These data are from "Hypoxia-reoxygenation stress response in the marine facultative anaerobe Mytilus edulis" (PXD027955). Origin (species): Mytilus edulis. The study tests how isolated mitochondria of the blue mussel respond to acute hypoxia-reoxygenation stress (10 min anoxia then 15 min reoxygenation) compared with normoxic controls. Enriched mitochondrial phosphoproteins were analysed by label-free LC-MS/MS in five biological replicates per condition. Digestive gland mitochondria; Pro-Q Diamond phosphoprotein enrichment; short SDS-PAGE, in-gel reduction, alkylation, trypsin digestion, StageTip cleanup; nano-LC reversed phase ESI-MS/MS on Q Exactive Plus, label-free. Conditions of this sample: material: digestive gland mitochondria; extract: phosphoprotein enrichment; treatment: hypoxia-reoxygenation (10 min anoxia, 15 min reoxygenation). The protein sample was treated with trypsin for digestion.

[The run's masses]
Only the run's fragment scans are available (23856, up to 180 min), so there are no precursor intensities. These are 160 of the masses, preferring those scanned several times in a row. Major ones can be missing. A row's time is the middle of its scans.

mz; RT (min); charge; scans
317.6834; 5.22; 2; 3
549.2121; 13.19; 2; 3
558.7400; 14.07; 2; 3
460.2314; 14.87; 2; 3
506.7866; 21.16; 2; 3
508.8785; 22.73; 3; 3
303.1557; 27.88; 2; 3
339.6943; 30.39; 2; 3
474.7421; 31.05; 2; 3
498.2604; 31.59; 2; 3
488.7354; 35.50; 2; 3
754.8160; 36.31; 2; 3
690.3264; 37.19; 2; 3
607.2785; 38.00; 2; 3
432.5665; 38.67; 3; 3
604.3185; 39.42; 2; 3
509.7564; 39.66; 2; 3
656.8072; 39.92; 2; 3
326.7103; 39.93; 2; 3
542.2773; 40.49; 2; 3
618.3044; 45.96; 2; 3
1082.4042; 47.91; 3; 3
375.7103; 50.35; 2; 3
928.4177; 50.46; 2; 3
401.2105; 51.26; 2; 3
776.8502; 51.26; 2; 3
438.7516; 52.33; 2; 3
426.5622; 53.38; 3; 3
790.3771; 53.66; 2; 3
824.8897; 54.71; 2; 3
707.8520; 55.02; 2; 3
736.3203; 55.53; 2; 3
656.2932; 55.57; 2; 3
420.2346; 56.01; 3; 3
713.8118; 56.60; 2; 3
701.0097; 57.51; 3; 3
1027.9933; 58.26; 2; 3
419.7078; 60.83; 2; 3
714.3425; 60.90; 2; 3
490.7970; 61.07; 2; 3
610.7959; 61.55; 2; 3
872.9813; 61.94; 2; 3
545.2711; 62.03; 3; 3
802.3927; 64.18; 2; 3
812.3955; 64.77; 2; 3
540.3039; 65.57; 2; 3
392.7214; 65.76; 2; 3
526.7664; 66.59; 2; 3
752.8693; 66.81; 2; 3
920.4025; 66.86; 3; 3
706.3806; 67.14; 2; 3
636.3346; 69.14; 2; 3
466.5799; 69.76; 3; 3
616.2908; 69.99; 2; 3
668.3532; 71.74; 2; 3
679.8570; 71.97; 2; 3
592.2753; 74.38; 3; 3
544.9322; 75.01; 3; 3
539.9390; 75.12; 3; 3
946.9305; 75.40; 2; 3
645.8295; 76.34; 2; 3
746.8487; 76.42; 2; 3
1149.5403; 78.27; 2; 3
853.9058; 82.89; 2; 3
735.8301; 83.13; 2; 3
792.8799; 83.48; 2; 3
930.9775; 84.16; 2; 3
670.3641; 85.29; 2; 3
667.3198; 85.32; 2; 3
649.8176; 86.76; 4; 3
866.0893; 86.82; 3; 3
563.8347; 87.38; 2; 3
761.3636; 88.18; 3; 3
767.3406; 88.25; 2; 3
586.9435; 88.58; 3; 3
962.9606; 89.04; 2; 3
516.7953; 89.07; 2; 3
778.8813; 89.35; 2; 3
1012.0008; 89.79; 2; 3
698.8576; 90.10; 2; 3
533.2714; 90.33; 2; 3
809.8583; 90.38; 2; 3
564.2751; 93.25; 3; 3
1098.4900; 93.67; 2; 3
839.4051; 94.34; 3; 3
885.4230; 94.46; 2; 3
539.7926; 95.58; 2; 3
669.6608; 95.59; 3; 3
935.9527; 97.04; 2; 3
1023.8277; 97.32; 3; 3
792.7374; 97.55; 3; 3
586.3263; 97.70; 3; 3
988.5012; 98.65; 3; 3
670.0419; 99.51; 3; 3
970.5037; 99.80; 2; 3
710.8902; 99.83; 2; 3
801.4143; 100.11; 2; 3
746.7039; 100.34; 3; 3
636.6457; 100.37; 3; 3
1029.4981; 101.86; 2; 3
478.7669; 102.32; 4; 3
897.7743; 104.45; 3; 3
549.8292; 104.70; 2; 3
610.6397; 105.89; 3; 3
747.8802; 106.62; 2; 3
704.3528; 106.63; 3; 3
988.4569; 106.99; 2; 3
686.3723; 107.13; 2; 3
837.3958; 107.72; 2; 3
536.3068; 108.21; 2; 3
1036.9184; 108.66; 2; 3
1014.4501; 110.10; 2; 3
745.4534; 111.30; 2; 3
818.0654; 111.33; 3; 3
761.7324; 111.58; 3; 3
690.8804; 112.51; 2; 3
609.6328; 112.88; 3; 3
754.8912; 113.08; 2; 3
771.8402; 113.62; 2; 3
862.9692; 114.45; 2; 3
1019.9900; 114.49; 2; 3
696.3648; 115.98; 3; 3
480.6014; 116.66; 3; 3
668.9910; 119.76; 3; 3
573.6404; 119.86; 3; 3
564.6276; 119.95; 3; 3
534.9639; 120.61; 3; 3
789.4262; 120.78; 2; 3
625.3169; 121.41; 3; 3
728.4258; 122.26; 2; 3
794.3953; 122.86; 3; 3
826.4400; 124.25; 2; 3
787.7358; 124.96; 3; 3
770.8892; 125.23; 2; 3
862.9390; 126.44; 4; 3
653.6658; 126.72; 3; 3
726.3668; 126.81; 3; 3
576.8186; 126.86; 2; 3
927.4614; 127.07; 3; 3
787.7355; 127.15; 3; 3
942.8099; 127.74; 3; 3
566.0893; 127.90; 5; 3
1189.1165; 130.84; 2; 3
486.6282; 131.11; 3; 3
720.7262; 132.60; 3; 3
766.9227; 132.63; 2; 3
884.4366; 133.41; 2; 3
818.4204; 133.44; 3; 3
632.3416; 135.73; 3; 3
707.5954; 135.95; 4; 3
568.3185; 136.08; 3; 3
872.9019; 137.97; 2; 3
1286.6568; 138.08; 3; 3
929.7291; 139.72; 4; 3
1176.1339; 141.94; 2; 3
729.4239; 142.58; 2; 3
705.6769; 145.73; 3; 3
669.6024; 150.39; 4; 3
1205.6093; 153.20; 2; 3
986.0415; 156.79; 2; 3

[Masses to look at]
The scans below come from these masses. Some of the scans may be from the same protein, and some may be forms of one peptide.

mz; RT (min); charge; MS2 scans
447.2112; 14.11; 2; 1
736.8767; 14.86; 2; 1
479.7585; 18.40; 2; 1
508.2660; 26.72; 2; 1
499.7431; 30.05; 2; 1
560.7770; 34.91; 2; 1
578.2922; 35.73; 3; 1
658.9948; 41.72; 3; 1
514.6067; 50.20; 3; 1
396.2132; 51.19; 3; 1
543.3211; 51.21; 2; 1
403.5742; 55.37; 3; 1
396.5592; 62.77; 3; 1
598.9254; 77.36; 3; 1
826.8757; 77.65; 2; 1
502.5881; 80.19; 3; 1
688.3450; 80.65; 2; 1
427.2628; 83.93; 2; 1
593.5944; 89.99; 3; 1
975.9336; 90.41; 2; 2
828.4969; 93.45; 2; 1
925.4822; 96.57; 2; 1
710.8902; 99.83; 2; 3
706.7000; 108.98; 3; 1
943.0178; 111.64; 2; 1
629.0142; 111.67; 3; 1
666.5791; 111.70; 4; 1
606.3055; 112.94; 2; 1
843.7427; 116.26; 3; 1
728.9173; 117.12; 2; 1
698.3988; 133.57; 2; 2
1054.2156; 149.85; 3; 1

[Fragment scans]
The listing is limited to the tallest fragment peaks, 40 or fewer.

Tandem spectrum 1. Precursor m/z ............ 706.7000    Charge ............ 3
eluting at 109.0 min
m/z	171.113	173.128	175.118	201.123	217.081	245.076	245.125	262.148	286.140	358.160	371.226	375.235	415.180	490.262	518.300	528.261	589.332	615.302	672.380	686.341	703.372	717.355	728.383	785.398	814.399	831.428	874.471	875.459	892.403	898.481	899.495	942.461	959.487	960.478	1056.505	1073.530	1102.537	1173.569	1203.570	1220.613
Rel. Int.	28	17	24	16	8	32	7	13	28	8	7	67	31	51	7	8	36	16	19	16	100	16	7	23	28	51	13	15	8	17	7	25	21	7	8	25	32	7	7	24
Likeliest peptide: AVDEIKELFNQQNVDLSR
Confidence in the match: 99%
What each peak is: {"b2": 171.11, "internal LS-CO": 173.13, "y1": 175.12, "internal LS": 201.12, "internal DE-CO": 217.08, "internal DE": 245.08, "y2-NH3": 245.13, "y2": 262.15, "b3": 286.14, "internal DEI": 358.16, "internal EIK": 371.23, "y3": 375.24, "b4": 415.18, "y4": 490.26, "internal KELF": 518.30, "b5": 528.26, "y5": 589.33, "y6-NH3": 686.34, "y6": 703.37, "b7": 785.40, "y7-NH3": 814.40, "y7": 831.43, "b8": 898.48, "y8-NH3": 942.46, "y8": 959.49, "y9-NH3": 1056.51, "y9": 1073.53, "y10-NH3": 1203.57, "y10": 1220.61}

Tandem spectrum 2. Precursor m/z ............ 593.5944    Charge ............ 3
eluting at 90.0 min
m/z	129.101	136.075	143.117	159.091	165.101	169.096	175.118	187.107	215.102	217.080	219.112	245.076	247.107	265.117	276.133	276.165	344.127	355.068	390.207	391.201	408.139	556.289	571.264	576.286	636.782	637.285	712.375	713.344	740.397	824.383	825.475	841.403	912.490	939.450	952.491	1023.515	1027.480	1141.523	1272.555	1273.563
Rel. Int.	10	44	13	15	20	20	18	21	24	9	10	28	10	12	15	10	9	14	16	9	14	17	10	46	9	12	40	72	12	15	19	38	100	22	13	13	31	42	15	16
Likeliest peptide: VDEYMNWQHWNTR
Confidence in the match: 99%
What each peak is: {"Imm-Y": 136.08, "Imm-W": 159.09, "y1": 175.12, "a2": 187.11, "b2": 215.10, "internal DE-CO": 217.08, "internal DE": 245.08, "y2": 276.17, "y3": 390.21, "internal DEY": 408.14, "y8++": 571.26, "y4": 576.29, "y9++": 636.78, "y9++ iso1": 637.29, "y5": 713.34, "y6-NH3": 824.38, "y6": 841.40, "y7": 1027.48, "y8": 1141.52, "y9": 1272.56, "y9 iso1": 1273.56}

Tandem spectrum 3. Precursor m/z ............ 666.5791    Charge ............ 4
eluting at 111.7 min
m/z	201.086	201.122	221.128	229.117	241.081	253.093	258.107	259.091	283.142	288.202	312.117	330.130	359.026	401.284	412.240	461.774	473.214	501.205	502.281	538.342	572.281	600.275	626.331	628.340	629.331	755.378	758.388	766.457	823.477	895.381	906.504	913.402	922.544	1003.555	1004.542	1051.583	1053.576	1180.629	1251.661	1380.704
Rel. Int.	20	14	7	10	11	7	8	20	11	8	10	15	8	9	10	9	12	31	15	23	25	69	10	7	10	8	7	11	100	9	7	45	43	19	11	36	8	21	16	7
Likeliest peptide: TFDHVPSEIGAEEAEEVGVEHLLR
Confidence in the match: 99%
What each peak is: {"internal AE": 201.09, "internal EV-CO": 201.12, "a2": 221.13, "internal EV": 229.12, "internal EE-H2O": 241.08, "internal DH": 253.09, "internal GAE": 258.11, "internal EE": 259.09, "y2": 288.20, "internal AEE-H2O": 312.12, "internal AEE": 330.13, "y3": 401.28, "y7++": 412.24, "y8++": 461.77, "a4": 473.21, "b4": 501.21, "y4": 538.34, "a5": 572.28, "b5": 600.28, "y11++": 626.33, "y13++": 755.38, "y6": 766.46, "y7": 823.48, "b8-H2O": 895.38, "b8": 913.40, "y8": 922.54, "y9": 1051.58, "y10": 1180.63, "y11": 1251.66, "y12": 1380.70}

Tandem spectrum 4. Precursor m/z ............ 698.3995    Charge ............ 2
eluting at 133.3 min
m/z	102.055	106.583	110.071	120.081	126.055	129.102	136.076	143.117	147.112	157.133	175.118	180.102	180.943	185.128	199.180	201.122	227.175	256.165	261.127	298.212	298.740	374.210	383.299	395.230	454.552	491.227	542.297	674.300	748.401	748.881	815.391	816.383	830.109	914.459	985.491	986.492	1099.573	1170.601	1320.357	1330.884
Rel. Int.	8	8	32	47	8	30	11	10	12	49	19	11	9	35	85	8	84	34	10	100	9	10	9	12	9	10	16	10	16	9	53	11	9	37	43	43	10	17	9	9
Likeliest peptide: LLAIAVGTDFTFK
Confidence in the match: 99%
What each peak is: {"Imm-F": 120.08, "y1-H2O": 129.10, "y1": 147.11, "internal LA-CO": 157.13, "internal LA": 185.13, "a2": 199.18, "b2": 227.18, "internal AIA": 256.17, "b3": 298.21, "y3": 395.23, "y4": 542.30, "y7": 815.39, "y8": 914.46, "y9": 985.49, "y9 iso1": 986.49}

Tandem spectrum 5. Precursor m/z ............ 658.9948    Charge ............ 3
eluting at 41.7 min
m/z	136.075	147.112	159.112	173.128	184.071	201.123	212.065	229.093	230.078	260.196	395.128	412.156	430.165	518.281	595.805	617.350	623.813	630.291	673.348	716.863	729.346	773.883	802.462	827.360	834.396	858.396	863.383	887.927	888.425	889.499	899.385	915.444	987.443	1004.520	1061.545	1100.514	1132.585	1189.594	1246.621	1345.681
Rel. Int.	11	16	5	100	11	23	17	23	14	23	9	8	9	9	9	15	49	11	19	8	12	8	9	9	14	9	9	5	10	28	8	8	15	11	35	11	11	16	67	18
Likeliest peptide: TVNNNSVGGAGDSGKVEELK
Confidence in the match: 99%
What each peak is: {"y1": 147.11, "a2": 173.13, "b2": 201.12, "internal NN": 229.09, "y2": 260.20, "internal NNNS": 430.17, "y4": 518.28, "y5": 617.35, "y13++": 623.81, "b6": 630.29, "y14++": 673.35, "y15++": 716.86, "b7": 729.35, "y16++": 773.88, "y7": 802.46, "b18++": 858.40, "y18++": 887.93, "y18++ iso1": 888.43, "y8": 889.50, "y9": 1004.52, "y10": 1061.55, "y11": 1132.59, "y12": 1189.59, "y13": 1246.62, "y14": 1345.68}

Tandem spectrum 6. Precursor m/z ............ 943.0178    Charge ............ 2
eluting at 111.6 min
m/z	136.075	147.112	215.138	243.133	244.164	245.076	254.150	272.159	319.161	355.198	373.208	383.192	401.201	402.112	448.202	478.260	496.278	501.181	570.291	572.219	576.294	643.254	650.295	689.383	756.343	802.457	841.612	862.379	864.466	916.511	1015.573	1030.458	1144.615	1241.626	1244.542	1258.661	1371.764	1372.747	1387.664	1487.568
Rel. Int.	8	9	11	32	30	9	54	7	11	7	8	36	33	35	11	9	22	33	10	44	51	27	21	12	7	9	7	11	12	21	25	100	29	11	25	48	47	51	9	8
Likeliest peptide: GTIEILNEVNLIKEGDK
Confidence in the match: 99%
What each peak is: {"y1": 147.11, "internal TI": 215.14, "internal IE": 243.13, "a3": 244.16, "b3-H2O": 254.15, "b3": 272.16, "y3": 319.16, "a4": 373.21, "b4-H2O": 383.19, "b4": 401.20, "y4": 448.20, "b5-H2O": 496.28, "y5": 576.29, "y6": 689.38, "y7": 802.46, "y8": 916.51, "y9": 1015.57, "y10": 1144.62, "y11-NH3": 1241.63, "y11": 1258.66, "y12": 1371.76}

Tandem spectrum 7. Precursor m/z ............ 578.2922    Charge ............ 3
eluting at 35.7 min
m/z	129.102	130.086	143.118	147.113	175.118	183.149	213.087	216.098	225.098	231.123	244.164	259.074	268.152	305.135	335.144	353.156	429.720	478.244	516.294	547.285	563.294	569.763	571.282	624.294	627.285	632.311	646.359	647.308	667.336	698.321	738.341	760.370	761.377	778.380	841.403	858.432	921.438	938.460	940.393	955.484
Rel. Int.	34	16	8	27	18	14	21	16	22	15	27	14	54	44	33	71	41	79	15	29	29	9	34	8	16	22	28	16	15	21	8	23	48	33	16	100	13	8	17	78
Likeliest peptide: HSQPISQPPDVTNNAK
Confidence in the match: 99%
What each peak is: {"y1-H2O": 129.10, "y1-NH3": 130.09, "y1": 147.11, "internal PD": 213.09, "internal SQ": 216.10, "b2": 225.10, "b3-H2O": 335.14, "b3": 353.16, "y8++": 429.72, "y9++": 478.24, "y5": 547.29, "b5": 563.29, "internal PPDVTN": 624.29, "b6-H2O": 632.31, "y6": 646.36, "b7-H2O": 760.37, "y7": 761.38, "b7": 778.38, "y8-NH3": 841.40, "y8": 858.43, "y9-NH3": 938.46, "y9": 955.48}

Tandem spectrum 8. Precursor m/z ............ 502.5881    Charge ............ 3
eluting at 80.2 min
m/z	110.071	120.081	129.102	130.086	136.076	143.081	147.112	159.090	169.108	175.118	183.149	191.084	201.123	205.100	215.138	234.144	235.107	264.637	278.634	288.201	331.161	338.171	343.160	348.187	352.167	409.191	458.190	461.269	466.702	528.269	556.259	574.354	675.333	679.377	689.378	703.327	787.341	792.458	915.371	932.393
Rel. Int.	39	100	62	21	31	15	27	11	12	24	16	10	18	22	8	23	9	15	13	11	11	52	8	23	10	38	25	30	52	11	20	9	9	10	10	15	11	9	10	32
Likeliest peptide: HRDFFNN(deam)IINSK
Confidence in the match: 98%
What each peak is: {"Imm-H": 110.07, "Imm-F": 120.08, "y1-H2O": 129.10, "y1-NH3": 130.09, "y1": 147.11, "b3++": 205.10, "y2": 234.14, "b4++": 278.63, "y3-NH3": 331.16, "b5-H2O++": 343.16, "y3": 348.19, "b5++": 352.17, "b3": 409.19, "b7-NH3++": 458.19, "y4": 461.27, "b7++": 466.70, "a4": 528.27, "b4": 556.26, "y5": 574.35, "a5": 675.33, "y6": 689.38, "b5": 703.33, "b7-NH3": 915.37, "b7": 932.39}

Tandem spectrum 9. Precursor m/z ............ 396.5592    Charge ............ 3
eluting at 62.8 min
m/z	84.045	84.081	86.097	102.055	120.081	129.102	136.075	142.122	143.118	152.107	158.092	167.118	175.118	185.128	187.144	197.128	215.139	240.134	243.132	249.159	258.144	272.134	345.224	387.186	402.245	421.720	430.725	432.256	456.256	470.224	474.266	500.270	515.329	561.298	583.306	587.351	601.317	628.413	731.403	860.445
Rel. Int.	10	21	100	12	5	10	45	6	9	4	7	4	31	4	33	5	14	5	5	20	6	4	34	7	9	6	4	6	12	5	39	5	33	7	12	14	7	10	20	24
Likeliest peptide: KEELTLEGIR
Confidence in the match: 90%
What each peak is: {"Imm-E-H2O": 84.05, "Imm-K-NH3": 84.08, "Imm-L/I": 86.10, "Imm-E": 102.06, "y1-NH3": 158.09, "y1": 175.12, "internal LT-CO": 187.14, "internal LT-H2O": 197.13, "internal LT": 215.14, "b2-H2O": 240.13, "internal EL": 243.13, "b2": 258.14, "y3": 345.22, "b3": 387.19, "y4-H2O": 456.26, "y4": 474.27, "b4": 500.27, "b5-H2O": 583.31, "y5": 587.35, "b5": 601.32}

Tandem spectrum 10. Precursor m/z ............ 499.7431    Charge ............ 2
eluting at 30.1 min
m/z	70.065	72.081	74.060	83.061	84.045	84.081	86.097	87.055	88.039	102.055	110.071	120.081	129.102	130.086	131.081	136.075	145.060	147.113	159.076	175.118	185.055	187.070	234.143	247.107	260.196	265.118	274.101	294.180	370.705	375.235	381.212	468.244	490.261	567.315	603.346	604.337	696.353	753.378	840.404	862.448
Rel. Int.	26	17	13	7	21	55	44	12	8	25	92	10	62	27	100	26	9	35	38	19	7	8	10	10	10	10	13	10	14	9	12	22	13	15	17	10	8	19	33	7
Likeliest peptide: SASGEVSSFK
Confidence in the match: 99%
What each peak is: {"Imm-V": 72.08, "Imm-E-H2O": 84.05, "Imm-K-NH3": 84.08, "Imm-E": 102.06, "Imm-F": 120.08, "y1-H2O": 129.10, "y1-NH3": 130.09, "a2": 131.08, "y1": 147.11, "b2": 159.08, "internal SGE": 274.10, "y2": 294.18, "y3": 381.21, "y4": 468.24, "y5": 567.32, "y6": 696.35, "y7": 753.38, "y8": 840.40}

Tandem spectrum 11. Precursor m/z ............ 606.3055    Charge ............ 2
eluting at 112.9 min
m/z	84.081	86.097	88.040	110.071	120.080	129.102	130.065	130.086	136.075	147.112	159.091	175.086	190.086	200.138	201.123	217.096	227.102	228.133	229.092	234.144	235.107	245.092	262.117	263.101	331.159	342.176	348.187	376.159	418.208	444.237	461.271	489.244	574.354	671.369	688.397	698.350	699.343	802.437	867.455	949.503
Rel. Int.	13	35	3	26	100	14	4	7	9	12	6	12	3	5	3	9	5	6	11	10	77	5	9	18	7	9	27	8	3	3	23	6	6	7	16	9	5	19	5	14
Compared with scan 8, this peptide measures about 294.15 Da lighter. Shared peaks include scan 8's y1, y2, y3, y4 and y5.
Likeliest peptide: DFFNNIINSK
Confidence in the match: 99%
What each peak is: {"Imm-K-NH3": 84.08, "Imm-L/I": 86.10, "a1": 88.04, "Imm-F": 120.08, "y1-H2O": 129.10, "y1-NH3": 130.09, "y1": 147.11, "internal NI-CO": 200.14, "internal NI": 228.13, "internal NN": 229.09, "y2": 234.14, "a2": 235.11, "b2-H2O": 245.09, "internal FN": 262.12, "b2": 263.10, "y3-NH3": 331.16, "internal NNI": 342.18, "y3": 348.19, "internal FNN": 376.16, "y4": 461.27, "internal FNNI": 489.24, "y5": 574.35, "y6-NH3": 671.37, "y6": 688.40, "y7": 802.44, "y8": 949.50}

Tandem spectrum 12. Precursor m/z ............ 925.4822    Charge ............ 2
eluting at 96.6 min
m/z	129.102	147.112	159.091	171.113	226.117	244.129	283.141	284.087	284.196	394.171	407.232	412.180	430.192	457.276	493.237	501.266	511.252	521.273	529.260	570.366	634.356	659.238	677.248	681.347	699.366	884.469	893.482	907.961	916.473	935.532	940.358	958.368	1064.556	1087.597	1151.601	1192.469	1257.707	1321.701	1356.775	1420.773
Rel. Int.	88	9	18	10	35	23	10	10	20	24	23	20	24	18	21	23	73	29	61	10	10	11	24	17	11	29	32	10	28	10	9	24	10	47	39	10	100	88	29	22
Likeliest peptide: EGDKVGLSESTLLNM(ox)LK
Confidence in the match: 99%
What each peak is: {"y1-H2O": 129.10, "y1": 147.11, "internal GL": 171.11, "internal DK": 244.13, "b3-H2O": 284.09, "y3": 407.23, "b4-H2O": 412.18, "b4": 430.19, "y4-CH4SO": 457.28, "a5": 501.27, "b5-H2O": 511.25, "y4": 521.27, "b5": 529.26, "y5": 634.36, "b7": 699.37, "precursor-CH4SO++": 893.48, "precursor-H2O++": 916.47, "y9": 1064.56, "y10-CH4SO": 1087.60, "y10": 1151.60, "y12-CH4SO": 1257.71, "y12": 1321.70, "y13-CH4SO": 1356.78, "y13": 1420.77}

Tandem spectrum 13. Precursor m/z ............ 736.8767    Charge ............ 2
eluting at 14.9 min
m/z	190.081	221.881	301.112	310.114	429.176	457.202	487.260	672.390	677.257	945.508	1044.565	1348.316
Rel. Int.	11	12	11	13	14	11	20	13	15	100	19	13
Likeliest peptide: DGQQVGATTKPTNR
Confidence in the match: 90%
What each peak is: {"b3": 301.11, "b4": 429.18, "y4": 487.26, "y9": 945.51, "y10": 1044.57}

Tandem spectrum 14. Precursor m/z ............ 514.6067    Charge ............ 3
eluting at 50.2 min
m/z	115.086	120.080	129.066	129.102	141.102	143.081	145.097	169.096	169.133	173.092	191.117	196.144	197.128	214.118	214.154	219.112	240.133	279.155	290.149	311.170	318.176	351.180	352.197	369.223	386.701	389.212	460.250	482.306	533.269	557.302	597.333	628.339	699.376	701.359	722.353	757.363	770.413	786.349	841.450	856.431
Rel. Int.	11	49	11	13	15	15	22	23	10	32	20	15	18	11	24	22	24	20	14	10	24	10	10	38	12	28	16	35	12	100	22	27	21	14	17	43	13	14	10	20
Likeliest peptide: FAAAATPAAAAAPAAGGGK
Confidence in the match: 99%
What each peak is: {"internal AA-CO": 115.09, "Imm-F": 120.08, "internal AG": 129.07, "y1-H2O": 129.10, "internal PA-CO": 141.10, "internal AA": 143.08, "internal PA": 169.10, "a2": 191.12, "internal AAA": 214.12, "b2": 219.11, "internal PAA": 240.13, "y7++": 279.16, "b3": 290.15, "internal PAAA": 311.17, "y4": 318.18, "y5": 389.21, "y6": 460.25, "b6": 533.27, "y7": 557.30, "y8": 628.34, "y9": 699.38, "b8": 701.36, "y10": 770.41, "y11": 841.45}
Probable co-eluting peptide: TAVC(cam)DIPPR, 2+, precursor 514.76. Ions: b2 173.09, y3 369.22, y4 482.31, y5 597.33, y6 757.36, y7 856.43

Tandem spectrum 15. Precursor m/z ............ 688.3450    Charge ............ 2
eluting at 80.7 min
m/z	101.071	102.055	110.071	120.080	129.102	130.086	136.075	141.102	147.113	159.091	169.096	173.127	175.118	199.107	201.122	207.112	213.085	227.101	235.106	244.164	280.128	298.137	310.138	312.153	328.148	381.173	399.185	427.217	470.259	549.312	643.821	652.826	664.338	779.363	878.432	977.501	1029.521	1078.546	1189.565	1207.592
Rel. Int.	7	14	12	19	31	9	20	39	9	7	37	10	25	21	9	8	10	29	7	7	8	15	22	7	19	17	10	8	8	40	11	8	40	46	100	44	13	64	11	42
Likeliest peptide: APETVVDDNFIR
Confidence in the match: 99%
What each peak is: {"Imm-E": 102.06, "Imm-F": 120.08, "a2": 141.10, "b2": 169.10, "internal TV-CO": 173.13, "y1": 175.12, "internal PE-CO": 199.11, "internal TV": 201.12, "internal PE": 227.10, "b3-H2O": 280.13, "b3": 298.14, "internal PET-H2O": 310.14, "internal PET": 328.15, "b4-H2O": 381.17, "b4": 399.19, "internal PETV": 427.22, "y4": 549.31, "y11-H2O++": 643.82, "y11++": 652.83, "y5": 664.34, "y6": 779.36, "y7": 878.43, "y8": 977.50, "y9": 1078.55, "y10": 1207.59}

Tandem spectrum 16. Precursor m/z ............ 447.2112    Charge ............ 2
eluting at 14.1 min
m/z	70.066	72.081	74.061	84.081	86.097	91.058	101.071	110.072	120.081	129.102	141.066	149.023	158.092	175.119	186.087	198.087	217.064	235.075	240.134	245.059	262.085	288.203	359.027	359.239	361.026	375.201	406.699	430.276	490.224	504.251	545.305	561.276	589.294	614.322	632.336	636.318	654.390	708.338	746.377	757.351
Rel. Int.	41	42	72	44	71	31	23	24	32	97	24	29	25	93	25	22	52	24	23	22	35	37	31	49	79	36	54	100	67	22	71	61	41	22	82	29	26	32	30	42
Likeliest peptide: M(ox)NSDAALR
Confidence in the match: 99%
What each peak is: {"Imm-L/I": 86.10, "y1-NH3": 158.09, "y1": 175.12, "b2-CH4SO": 198.09, "b2-NH3": 245.06, "b2": 262.09, "y2": 288.20, "y3": 359.24, "y4": 430.28, "y5": 545.31, "y6-H2O": 614.32, "y6": 632.34, "y7": 746.38}

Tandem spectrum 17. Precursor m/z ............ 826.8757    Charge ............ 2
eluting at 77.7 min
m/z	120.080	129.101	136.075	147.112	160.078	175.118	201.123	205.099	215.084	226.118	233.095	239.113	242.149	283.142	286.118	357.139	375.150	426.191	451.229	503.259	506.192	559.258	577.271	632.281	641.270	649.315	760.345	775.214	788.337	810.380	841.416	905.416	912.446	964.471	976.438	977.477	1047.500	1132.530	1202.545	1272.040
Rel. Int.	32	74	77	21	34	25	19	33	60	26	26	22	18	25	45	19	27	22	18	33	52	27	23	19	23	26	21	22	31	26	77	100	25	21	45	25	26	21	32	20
Likeliest peptide: MTASDVAAPSAM(ox)HTFV as its M+1 isotope
Confidence in the match: 90%
What each peak is: {"Imm-F": 120.08, "a2": 205.10, "b2-H2O": 215.08, "b2": 233.10, "internal VAA": 242.15, "b3-H2O": 286.12, "internal TASD": 375.15, "y4": 503.26, "b5": 506.19, "y5-H2O": 632.28, "internal PSAM(ox)HT": 641.27, "y8-CH4SO": 841.42, "y8": 905.42, "y9": 976.44, "y10": 1047.50}

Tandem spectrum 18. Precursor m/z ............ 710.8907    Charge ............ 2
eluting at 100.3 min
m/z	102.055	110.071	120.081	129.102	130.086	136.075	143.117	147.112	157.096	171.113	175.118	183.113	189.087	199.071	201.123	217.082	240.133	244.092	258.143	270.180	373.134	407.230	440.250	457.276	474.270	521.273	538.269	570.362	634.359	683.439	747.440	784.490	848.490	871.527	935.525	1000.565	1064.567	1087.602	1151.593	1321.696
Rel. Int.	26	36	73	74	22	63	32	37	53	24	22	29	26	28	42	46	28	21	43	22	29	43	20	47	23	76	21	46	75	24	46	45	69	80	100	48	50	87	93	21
Relative to scan 12, the neutral mass is about 429.18 Da lighter. Shared peaks include scan 12's y1, y3, y4, y5, y9, y10 and y12. Shifted by that mass: scan 12's b7 to 270.18 (b3 here).
Likeliest peptide: VGLSESTLLNM(ox)LK
Confidence in the match: 99%
What each peak is: {"Imm-E": 102.06, "a2": 129.10, "y1-NH3": 130.09, "internal GL-CO": 143.12, "y1": 147.11, "b2": 157.10, "internal GL": 171.11, "internal LS-H2O": 183.11, "internal ST": 189.09, "internal SE-H2O": 199.07, "internal LS": 201.12, "internal SE": 217.08, "internal GLS-H2O": 240.13, "internal GLS": 258.14, "b3": 270.18, "y3": 407.23, "y4-CH4SO": 457.28, "y4": 521.27, "y5-CH4SO": 570.36, "y5": 634.36, "y6-CH4SO": 683.44, "y6": 747.44, "y7-CH4SO": 784.49, "y7": 848.49, "y8-CH4SO": 871.53, "y8": 935.53, "y9-CH4SO": 1000.57, "y9": 1064.57, "y10-CH4SO": 1087.60, "y10": 1151.59, "y12": 1321.70}

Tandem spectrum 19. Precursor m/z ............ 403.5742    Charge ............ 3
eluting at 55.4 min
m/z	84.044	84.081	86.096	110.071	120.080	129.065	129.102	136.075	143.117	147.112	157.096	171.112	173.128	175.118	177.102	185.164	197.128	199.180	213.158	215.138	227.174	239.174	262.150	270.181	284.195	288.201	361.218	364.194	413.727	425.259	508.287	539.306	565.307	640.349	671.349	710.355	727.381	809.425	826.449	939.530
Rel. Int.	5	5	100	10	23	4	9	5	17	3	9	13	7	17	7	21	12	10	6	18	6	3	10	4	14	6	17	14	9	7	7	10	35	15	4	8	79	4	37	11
Likeliest peptide: VGLLVSTNHLR
Confidence in the match: 99%
What each peak is: {"Imm-L/I": 86.10, "Imm-H": 110.07, "a2": 129.10, "internal GL-CO": 143.12, "b2": 157.10, "internal GL": 171.11, "y1": 175.12, "internal LV-CO": 185.16, "internal LL-CO": 199.18, "internal LV": 213.16, "internal LL": 227.17, "b3": 270.18, "internal GLL": 284.20, "y2": 288.20, "y6++": 364.19, "y7++": 413.73, "y3": 425.26, "y4": 539.31, "y5": 640.35, "y6-NH3": 710.36, "y6": 727.38, "y7-NH3": 809.43, "y7": 826.45, "y8": 939.53}

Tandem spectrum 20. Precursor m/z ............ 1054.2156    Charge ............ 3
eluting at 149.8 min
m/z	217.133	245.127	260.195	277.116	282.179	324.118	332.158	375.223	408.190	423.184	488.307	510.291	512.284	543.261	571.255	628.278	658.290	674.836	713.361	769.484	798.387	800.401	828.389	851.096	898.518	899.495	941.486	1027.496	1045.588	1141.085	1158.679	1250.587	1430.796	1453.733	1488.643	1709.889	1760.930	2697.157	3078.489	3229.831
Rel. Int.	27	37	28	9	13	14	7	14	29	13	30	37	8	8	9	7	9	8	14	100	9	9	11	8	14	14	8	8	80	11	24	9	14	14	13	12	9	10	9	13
Likeliest peptide: ISPFYYGLGIQNVYDNGTIFEPAILDIK
Confidence in the match: 90%
What each peak is: {"internal PF-CO": 217.13, "internal PF": 245.13, "y2": 260.20, "internal FE": 277.12, "internal PAI": 282.18, "internal SPF": 332.16, "y3": 375.22, "internal PFY": 408.19, "y4": 488.31, "internal PAILD": 510.29, "internal PFYY": 571.26, "internal PFYYG": 628.28, "y7": 769.48, "a7": 800.40, "b7": 828.39, "y8": 898.52, "b8": 941.49, "y9": 1045.59, "y10": 1158.68, "y13": 1430.80}

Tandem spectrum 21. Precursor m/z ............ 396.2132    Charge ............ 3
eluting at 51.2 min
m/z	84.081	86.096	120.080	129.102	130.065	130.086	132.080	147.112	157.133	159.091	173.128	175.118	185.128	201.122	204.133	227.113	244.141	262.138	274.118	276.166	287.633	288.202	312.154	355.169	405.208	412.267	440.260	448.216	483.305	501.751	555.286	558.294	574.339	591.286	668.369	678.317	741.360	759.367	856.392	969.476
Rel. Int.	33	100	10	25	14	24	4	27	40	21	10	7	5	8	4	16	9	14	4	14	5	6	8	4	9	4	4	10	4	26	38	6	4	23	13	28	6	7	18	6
Likeliest peptide: ALSRPVDWDK
Confidence in the match: 99%
What each peak is: {"Imm-K-NH3": 84.08, "Imm-L/I": 86.10, "y1-H2O": 129.10, "y1-NH3": 130.09, "y1": 147.11, "a2": 157.13, "Imm-W": 159.09, "internal LS-CO": 173.13, "b2": 185.13, "internal LS": 201.12, "internal SR": 244.14, "y2": 262.14, "internal PVD": 312.15, "internal SRPV": 440.26, "y3": 448.22, "y8++": 501.75, "y9++": 558.29, "y6-H2O": 741.36, "y6": 759.37}

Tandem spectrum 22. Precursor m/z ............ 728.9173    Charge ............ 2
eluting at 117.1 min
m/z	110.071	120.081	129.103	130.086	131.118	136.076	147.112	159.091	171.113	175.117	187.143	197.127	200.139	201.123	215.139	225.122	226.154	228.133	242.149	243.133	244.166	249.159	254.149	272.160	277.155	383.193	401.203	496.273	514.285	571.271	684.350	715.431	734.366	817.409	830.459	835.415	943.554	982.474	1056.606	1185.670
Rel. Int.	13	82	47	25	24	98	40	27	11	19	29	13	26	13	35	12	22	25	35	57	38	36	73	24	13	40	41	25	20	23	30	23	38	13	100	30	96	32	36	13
Against scan 6, this peptide measures about 428.20 Da lighter. Recurring here: scan 6's b3, b4 and y1. Shifted by that mass: scan 6's y11 to 830.46 (y7 here), y12 to 943.55 (y8 here).
Likeliest peptide: GTIEILN(deam)EVNLIK
Confidence in the match: 90%
What each peak is: {"y1-H2O": 129.10, "y1-NH3": 130.09, "y1": 147.11, "a3": 244.17, "b3-H2O": 254.15, "b3": 272.16, "b4-H2O": 383.19, "b4": 401.20, "b5-H2O": 496.27, "b5": 514.29, "y6": 715.43, "y7": 830.46, "y8": 943.55, "y10": 1185.67}

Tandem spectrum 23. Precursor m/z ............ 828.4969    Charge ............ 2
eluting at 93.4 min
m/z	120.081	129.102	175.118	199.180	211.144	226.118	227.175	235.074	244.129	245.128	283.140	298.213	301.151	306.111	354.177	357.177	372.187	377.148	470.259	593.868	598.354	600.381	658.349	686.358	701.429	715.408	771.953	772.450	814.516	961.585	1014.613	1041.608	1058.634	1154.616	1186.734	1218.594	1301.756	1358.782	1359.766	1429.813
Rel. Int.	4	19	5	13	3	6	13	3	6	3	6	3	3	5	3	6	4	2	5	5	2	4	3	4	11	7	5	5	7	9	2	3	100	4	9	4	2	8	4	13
Likeliest peptide: ALLGDKKIVIESEIK
Confidence in the match: 90%
What each peak is: {"y1-H2O": 129.10, "internal LL-CO": 199.18, "internal LL": 227.18, "internal DK": 244.13, "b3": 298.21, "internal GDK": 301.15, "b5": 470.26, "y10++": 593.87, "b6": 598.35, "y9-NH3": 1041.61, "y9": 1058.63, "y10": 1186.73, "y11": 1301.76, "y12": 1358.78}

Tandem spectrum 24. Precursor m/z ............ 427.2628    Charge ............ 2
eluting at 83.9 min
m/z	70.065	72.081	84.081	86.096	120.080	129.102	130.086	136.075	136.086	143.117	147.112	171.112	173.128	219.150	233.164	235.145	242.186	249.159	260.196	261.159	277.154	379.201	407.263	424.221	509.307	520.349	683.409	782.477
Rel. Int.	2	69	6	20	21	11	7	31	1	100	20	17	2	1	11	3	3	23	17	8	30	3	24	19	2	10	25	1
Likeliest peptide: AVYIFLK
Confidence in the match: 99%
What each peak is: {"Imm-V": 72.08, "Imm-K-NH3": 84.08, "Imm-L/I": 86.10, "Imm-F": 120.08, "y1-H2O": 129.10, "y1-NH3": 130.09, "Imm-Y": 136.08, "a2": 143.12, "y1": 147.11, "b2": 171.11, "internal IF-CO": 233.16, "y2-H2O": 242.19, "internal YI-CO": 249.16, "y2": 260.20, "internal IF": 261.16, "internal YI": 277.15, "y3": 407.26, "internal YIF": 424.22, "y4": 520.35, "y5": 683.41, "y6": 782.48}

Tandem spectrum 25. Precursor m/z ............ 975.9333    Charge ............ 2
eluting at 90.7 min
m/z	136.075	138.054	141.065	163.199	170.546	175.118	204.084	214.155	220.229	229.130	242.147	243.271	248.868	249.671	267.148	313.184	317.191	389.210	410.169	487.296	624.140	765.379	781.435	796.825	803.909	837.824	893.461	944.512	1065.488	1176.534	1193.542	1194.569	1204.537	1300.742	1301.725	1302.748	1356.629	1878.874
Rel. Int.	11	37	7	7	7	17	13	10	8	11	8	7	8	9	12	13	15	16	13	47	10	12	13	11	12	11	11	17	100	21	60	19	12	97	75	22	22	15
Likeliest peptide: FFDANYQGNEYDAVAAR
Confidence in the match: 99%
What each peak is: {"Imm-Y": 136.08, "y1": 175.12, "y2-NH3": 229.13, "internal AVA": 242.15, "a2": 267.15, "internal AVAA": 313.18, "y3": 317.19, "b3": 410.17, "y5": 487.30, "y7": 765.38, "y10": 1065.49, "y11": 1193.54}

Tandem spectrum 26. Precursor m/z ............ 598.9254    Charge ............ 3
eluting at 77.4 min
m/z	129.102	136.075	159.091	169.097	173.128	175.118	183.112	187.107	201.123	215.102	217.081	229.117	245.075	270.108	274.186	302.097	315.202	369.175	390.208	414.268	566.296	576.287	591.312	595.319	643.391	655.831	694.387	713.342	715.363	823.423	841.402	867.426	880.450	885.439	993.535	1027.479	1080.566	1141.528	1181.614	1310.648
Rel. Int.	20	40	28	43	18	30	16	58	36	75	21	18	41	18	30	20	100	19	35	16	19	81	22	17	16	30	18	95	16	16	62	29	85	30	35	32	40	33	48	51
Against scan 2, this peptide measures about 15.99 Da heavier. Recurring here: that scan's b2, y1, y3, y4, y5, y6, y7 and y8.
Likeliest peptide: VDEYM(ox)NWQHWNTR
Confidence in the match: 99%
What each peak is: {"Imm-Y": 136.08, "Imm-W": 159.09, "y1": 175.12, "a2": 187.11, "b2": 215.10, "y3": 390.21, "y4": 576.29, "y5": 713.34, "y6": 841.40, "y7": 1027.48, "y8": 1141.53}
Probable co-eluting peptide: VDATVETSLGEKYEVR, 3+, precursor 599.31. Ions: y2 274.19, y5 694.39, y6 823.42, y7 880.45, y8 993.54, y9 1080.57, y10 1181.61, y11 1310.65

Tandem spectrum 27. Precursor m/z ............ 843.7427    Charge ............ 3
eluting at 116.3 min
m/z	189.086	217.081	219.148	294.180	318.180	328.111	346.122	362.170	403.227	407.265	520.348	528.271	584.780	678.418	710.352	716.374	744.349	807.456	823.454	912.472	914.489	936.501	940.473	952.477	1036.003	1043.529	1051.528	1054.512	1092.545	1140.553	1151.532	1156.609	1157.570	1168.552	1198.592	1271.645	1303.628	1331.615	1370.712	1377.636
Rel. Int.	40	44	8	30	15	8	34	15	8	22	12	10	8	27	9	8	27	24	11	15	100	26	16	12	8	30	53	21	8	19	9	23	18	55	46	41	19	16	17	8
Likeliest peptide: SEEIERPVNNYFDEEGTLLFK
Confidence in the match: 99%
What each peak is: {"a2": 189.09, "b2": 217.08, "y2": 294.18, "b3-H2O": 328.11, "b3": 346.12, "y3": 407.27, "y4": 520.35, "internal EIER": 528.27, "b10++": 584.78, "y6": 678.42, "b6": 744.35, "y7": 807.46, "a8": 912.47, "y8": 936.50, "b8": 940.47, "y17++": 1036.00, "y9": 1051.53, "b9": 1054.51, "y18++": 1092.55, "a10": 1140.55, "b10-NH3": 1151.53, "b10": 1168.55, "y10": 1198.59, "a11": 1303.63, "b11": 1331.62}

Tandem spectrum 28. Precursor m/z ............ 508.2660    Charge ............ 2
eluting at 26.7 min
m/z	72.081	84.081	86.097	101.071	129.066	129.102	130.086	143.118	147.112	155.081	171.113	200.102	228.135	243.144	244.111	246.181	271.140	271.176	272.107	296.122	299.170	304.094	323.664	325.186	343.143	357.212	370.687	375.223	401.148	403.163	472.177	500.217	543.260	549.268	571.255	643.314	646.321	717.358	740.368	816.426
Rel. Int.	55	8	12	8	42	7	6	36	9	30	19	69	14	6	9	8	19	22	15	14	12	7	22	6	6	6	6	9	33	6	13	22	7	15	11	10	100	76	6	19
Likeliest peptide: AGAVAPC(pam)EVK
Confidence in the match: 90%
What each peak is: {"Imm-V": 72.08, "Imm-K-NH3": 84.08, "a2": 101.07, "b2": 129.07, "y1-H2O": 129.10, "y1-NH3": 130.09, "internal AV-CO": 143.12, "y1": 147.11, "internal AV": 171.11, "b3": 200.10, "internal GAV": 228.14, "internal PC(pam)-CO": 244.11, "y2": 246.18, "a4": 271.18, "internal PC(pam)": 272.11, "b4": 299.17, "internal C(pam)E": 304.09, "y5++": 323.66, "internal APC(pam)": 343.14, "y3-H2O": 357.21, "y3": 375.22, "internal PC(pam)E": 401.15, "internal C(pam)EV": 403.16, "internal PC(pam)EV": 500.22, "y4": 549.27, "y5": 646.32, "y6": 717.36, "y7": 816.43}

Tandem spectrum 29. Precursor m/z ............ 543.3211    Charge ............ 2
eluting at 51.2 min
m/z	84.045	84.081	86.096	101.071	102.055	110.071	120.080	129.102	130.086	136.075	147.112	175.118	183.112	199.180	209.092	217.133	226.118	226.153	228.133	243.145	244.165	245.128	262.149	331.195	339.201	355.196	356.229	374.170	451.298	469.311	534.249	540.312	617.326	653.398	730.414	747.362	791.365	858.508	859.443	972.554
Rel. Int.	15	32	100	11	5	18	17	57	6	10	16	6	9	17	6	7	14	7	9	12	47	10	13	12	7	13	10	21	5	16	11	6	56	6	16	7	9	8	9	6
Likeliest peptide: INKIPFEPK
Confidence in the match: 99%
What each peak is: {"Imm-E-H2O": 84.05, "Imm-K-NH3": 84.08, "Imm-L/I": 86.10, "Imm-E": 102.06, "Imm-F": 120.08, "y1-H2O": 129.10, "y1-NH3": 130.09, "y1": 147.11, "internal PF-CO": 217.13, "b4-H2O++": 226.15, "b2": 228.13, "internal NK": 243.15, "y2": 244.17, "internal PF": 245.13, "b3-NH3": 339.20, "y3-H2O": 355.20, "b3": 356.23, "internal PFE": 374.17, "b4-H2O": 451.30, "b4": 469.31, "y5": 617.33, "y6": 730.41, "y7": 858.51, "y8": 972.55}

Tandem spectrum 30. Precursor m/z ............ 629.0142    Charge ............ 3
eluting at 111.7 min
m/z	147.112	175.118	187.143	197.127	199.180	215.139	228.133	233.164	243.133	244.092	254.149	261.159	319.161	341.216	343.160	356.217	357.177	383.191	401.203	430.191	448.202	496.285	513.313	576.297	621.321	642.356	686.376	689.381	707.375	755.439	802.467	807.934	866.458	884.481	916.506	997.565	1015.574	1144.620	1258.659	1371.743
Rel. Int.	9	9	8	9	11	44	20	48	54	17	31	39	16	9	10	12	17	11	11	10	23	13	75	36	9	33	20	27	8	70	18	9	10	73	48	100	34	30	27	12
The same neutral mass as scan 6, in a different charge state and at about the same time. Shared peaks include scan 6's y5, y6, y7, y8, y9, y10, y11 and y12.
Likeliest peptide: GTIEILNEVNLIKEGDK
Confidence in the match: 99%
What each peak is: {"y1": 147.11, "internal TI-CO": 187.14, "internal TI-H2O": 197.13, "internal TI": 215.14, "internal LN": 228.13, "internal IE": 243.13, "internal NE": 244.09, "b3-H2O": 254.15, "y3": 319.16, "internal ILN": 341.22, "internal NEV": 343.16, "internal IEI": 356.22, "internal LNE": 357.18, "b4-H2O": 383.19, "b4": 401.20, "y4-H2O": 430.19, "y4": 448.20, "y5": 576.30, "y11-NH3++": 621.32, "y12++": 686.38, "y6": 689.38, "y7": 802.47, "y8": 916.51, "y9-H2O": 997.57, "y9": 1015.57, "y10": 1144.62, "y11": 1258.66, "y12": 1371.74}

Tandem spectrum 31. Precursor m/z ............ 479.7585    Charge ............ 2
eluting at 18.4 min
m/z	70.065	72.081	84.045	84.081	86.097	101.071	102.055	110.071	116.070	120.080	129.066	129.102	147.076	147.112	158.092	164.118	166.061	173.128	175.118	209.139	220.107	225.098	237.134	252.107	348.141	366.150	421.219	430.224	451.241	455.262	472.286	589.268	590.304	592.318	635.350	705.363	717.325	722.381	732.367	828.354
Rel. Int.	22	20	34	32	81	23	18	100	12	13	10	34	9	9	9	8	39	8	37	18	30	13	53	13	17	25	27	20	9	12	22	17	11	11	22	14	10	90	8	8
Likeliest peptide: VHSYPTVR
Confidence in the match: 99%
What each peak is: {"Imm-P": 70.07, "Imm-V": 72.08, "Imm-H": 110.07, "y1-NH3": 158.09, "y1": 175.12, "a2": 209.14, "internal HS": 225.10, "b2": 237.13, "y7-H2O++": 421.22, "y7++": 430.22, "y4-NH3": 455.26, "y4": 472.29, "y5": 635.35, "y6": 722.38}

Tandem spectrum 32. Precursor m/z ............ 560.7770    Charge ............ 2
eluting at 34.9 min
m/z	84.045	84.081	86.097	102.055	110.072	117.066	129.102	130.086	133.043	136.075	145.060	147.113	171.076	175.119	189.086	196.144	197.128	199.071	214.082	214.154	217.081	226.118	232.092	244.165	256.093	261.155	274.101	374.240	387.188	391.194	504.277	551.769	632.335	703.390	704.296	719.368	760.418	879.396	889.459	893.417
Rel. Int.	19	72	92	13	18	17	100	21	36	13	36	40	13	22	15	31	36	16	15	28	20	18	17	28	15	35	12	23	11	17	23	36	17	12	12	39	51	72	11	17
Likeliest peptide: SGSEGSEILNK
Confidence in the match: 99%
What each peak is: {"Imm-E-H2O": 84.05, "Imm-K-NH3": 84.08, "Imm-L/I": 86.10, "Imm-E": 102.06, "a2": 117.07, "y1-H2O": 129.10, "y1-NH3": 130.09, "b2": 145.06, "y1": 147.11, "b3-H2O": 214.08, "b3": 232.09, "internal GSE-H2O": 256.09, "y2": 261.16, "internal GSE": 274.10, "y3": 374.24, "internal GSEI": 387.19, "precursor-H2O++": 551.77, "y6": 703.39, "y7": 760.42, "y8": 889.46}

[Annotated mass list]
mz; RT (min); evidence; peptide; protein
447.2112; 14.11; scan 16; M(ox)NSDAALR; TST (A0A8S3TKD5)
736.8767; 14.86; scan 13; DGQQVGATTKPTNR; Microtubule-associated protein RP/EB family member 1 (A0A8S3RY54)
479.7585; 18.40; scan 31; VHSYPTVR; DnaJ homolog subfamily C member 10 (A0A8S3S284)
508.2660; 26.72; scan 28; AGAVAPC(pam)EVK; 60S acidic ribosomal protein P0 (A0A8S3RZZ6)
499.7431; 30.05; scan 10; SASGEVSSFK; Disco-interacting protein 2 homolog B,Disco-interacting protein 2 homolog C,Disco-interacting protein 2 homolog A,Disco-interacting protein 2,Disco-interacting protein 2 homolog B-A (A0A8S3RZ38)
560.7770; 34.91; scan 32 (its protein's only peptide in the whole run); SGSEGSEILNK; Uncharacterized protein (A0A8S3Q6Z5) (rests on one peptide)
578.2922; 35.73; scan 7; HSQPISQPPDVTNNAK; Disco-interacting protein 2 homolog B,Disco-interacting protein 2 homolog C,Disco-interacting protein 2 homolog A,Disco-interacting protein 2,Disco-interacting protein 2 homolog B-A (A0A8S3RZ38)
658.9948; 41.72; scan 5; TVNNNSVGGAGDSGKVEELK; Microtubule-associated protein RP/EB family member 1 (A0A8S3RY54)
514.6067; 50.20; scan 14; FAAAATPAAAAAPAAGGGK; 60S acidic ribosomal protein P0 (A0A8S3RZZ6)
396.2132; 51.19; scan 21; ALSRPVDWDK; GST (A0A8S3RSB2)
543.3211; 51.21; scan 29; INKIPFEPK; GST (A0A8S3RSB2)
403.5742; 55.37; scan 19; VGLLVSTNHLR; TST (A0A8S3TKD5)
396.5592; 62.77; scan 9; KEELTLEGIR; RNA helicase (A0A8S3R558)
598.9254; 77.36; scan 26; VDEYM(ox)NWQHWNTR; GST (A0A8S3RSB2)
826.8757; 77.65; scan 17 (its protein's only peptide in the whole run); MTASDVAAPSAM(ox)HTFV as its M+1 isotope; NRCAM (A0A8S3RU28) (rests on one peptide)
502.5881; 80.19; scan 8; HRDFFNN(deam)IINSK; DnaJ homolog subfamily C member 10 (A0A8S3S284)
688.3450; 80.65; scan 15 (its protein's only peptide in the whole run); APETVVDDNFIR; MRPS24 (A0A8S3U3C7) (rests on one peptide)
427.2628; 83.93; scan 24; AVYIFLK; GST (A0A8S3RSB2)
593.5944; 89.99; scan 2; VDEYMNWQHWNTR; GST (A0A8S3RSB2)
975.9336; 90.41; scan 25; FFDANYQGNEYDAVAAR; Microtubule-associated protein RP/EB family member 1 (A0A8S3RY54)
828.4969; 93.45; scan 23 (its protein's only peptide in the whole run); ALLGDKKIVIESEIK; ARL13B (A0A8S3SJ65) (rests on one peptide)
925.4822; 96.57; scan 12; EGDKVGLSESTLLNM(ox)LK; 60S acidic ribosomal protein P0 (A0A8S3RZZ6)
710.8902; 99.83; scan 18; VGLSESTLLNM(ox)LK; 60S acidic ribosomal protein P0 (A0A8S3RZZ6)
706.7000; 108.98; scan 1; AVDEIKELFNQQNVDLSR; TST (A0A8S3TKD5)
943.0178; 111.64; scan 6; GTIEILNEVNLIKEGDK; 60S acidic ribosomal protein P0 (A0A8S3RZZ6)
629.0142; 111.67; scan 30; GTIEILNEVNLIKEGDK; 60S acidic ribosomal protein P0 (A0A8S3RZZ6)
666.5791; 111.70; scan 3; TFDHVPSEIGAEEAEEVGVEHLLR; PSMD7 (A0A8S3RNU0)
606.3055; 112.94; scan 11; DFFNNIINSK; DnaJ homolog subfamily C member 10 (A0A8S3S284)
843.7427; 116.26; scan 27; SEEIERPVNNYFDEEGTLLFK; Signal peptidase complex subunit 2 (A0A8S3RX54)
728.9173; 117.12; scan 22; GTIEILN(deam)EVNLIK; 60S acidic ribosomal protein P0 (A0A8S3RZZ6)
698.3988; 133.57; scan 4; LLAIAVGTDFTFK; 60S acidic ribosomal protein P0 (A0A8S3RZZ6)
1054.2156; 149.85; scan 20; ISPFYYGLGIQNVYDNGTIFEPAILDIK; 60S acidic ribosomal protein P0 (A0A8S3RZZ6)

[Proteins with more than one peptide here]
- Scans 1, 16 and 19: 3 peptides of TST (MEDL_46902, A0A8S3TKD5). These scans cover residues 6-16, 107-114 and 226-243 of its 286 residues.
- Scans 2, 21, 24, 26 and 29: 4 peptides of GST (MEDL_23377, A0A8S3RSB2). These scans cover residues 7-22, 67-79 and 95-104 of its 203 residues.
- Scans 4, 6, 12, 14, 18, 20, 22, 28 and 30: 8 peptides of 60S acidic ribosomal protein P0 (MEDL_26391, A0A8S3RZZ6). These scans cover residues 113-122, 150-207, 248-260 and 275-293 of its 315 residues.
- Scans 5, 13 and 25: 3 peptides of Microtubule-associated protein RP/EB family member 1 (MEDL_23786, A0A8S3RY54). These scans cover residues 317-347 and 381-400 of its 473 residues.
- Scans 7 and 10: 2 peptides of Disco-interacting protein 2 homolog B,Disco-interacting protein 2 homolog C,Disco-interacting protein 2 homolog A,Disco-interacting protein 2,Disco-interacting protein 2 homolog B-A (MEDL_26089, A0A8S3RZ38). These scans cover residues 196-211 and 528-537 of its 1490 residues.
- Scans 8, 11 and 31: 3 peptides of DnaJ homolog subfamily C member 10 (MEDL_29677, A0A8S3S284). These scans cover residues 280-287 and 328-339 of its 402 residues.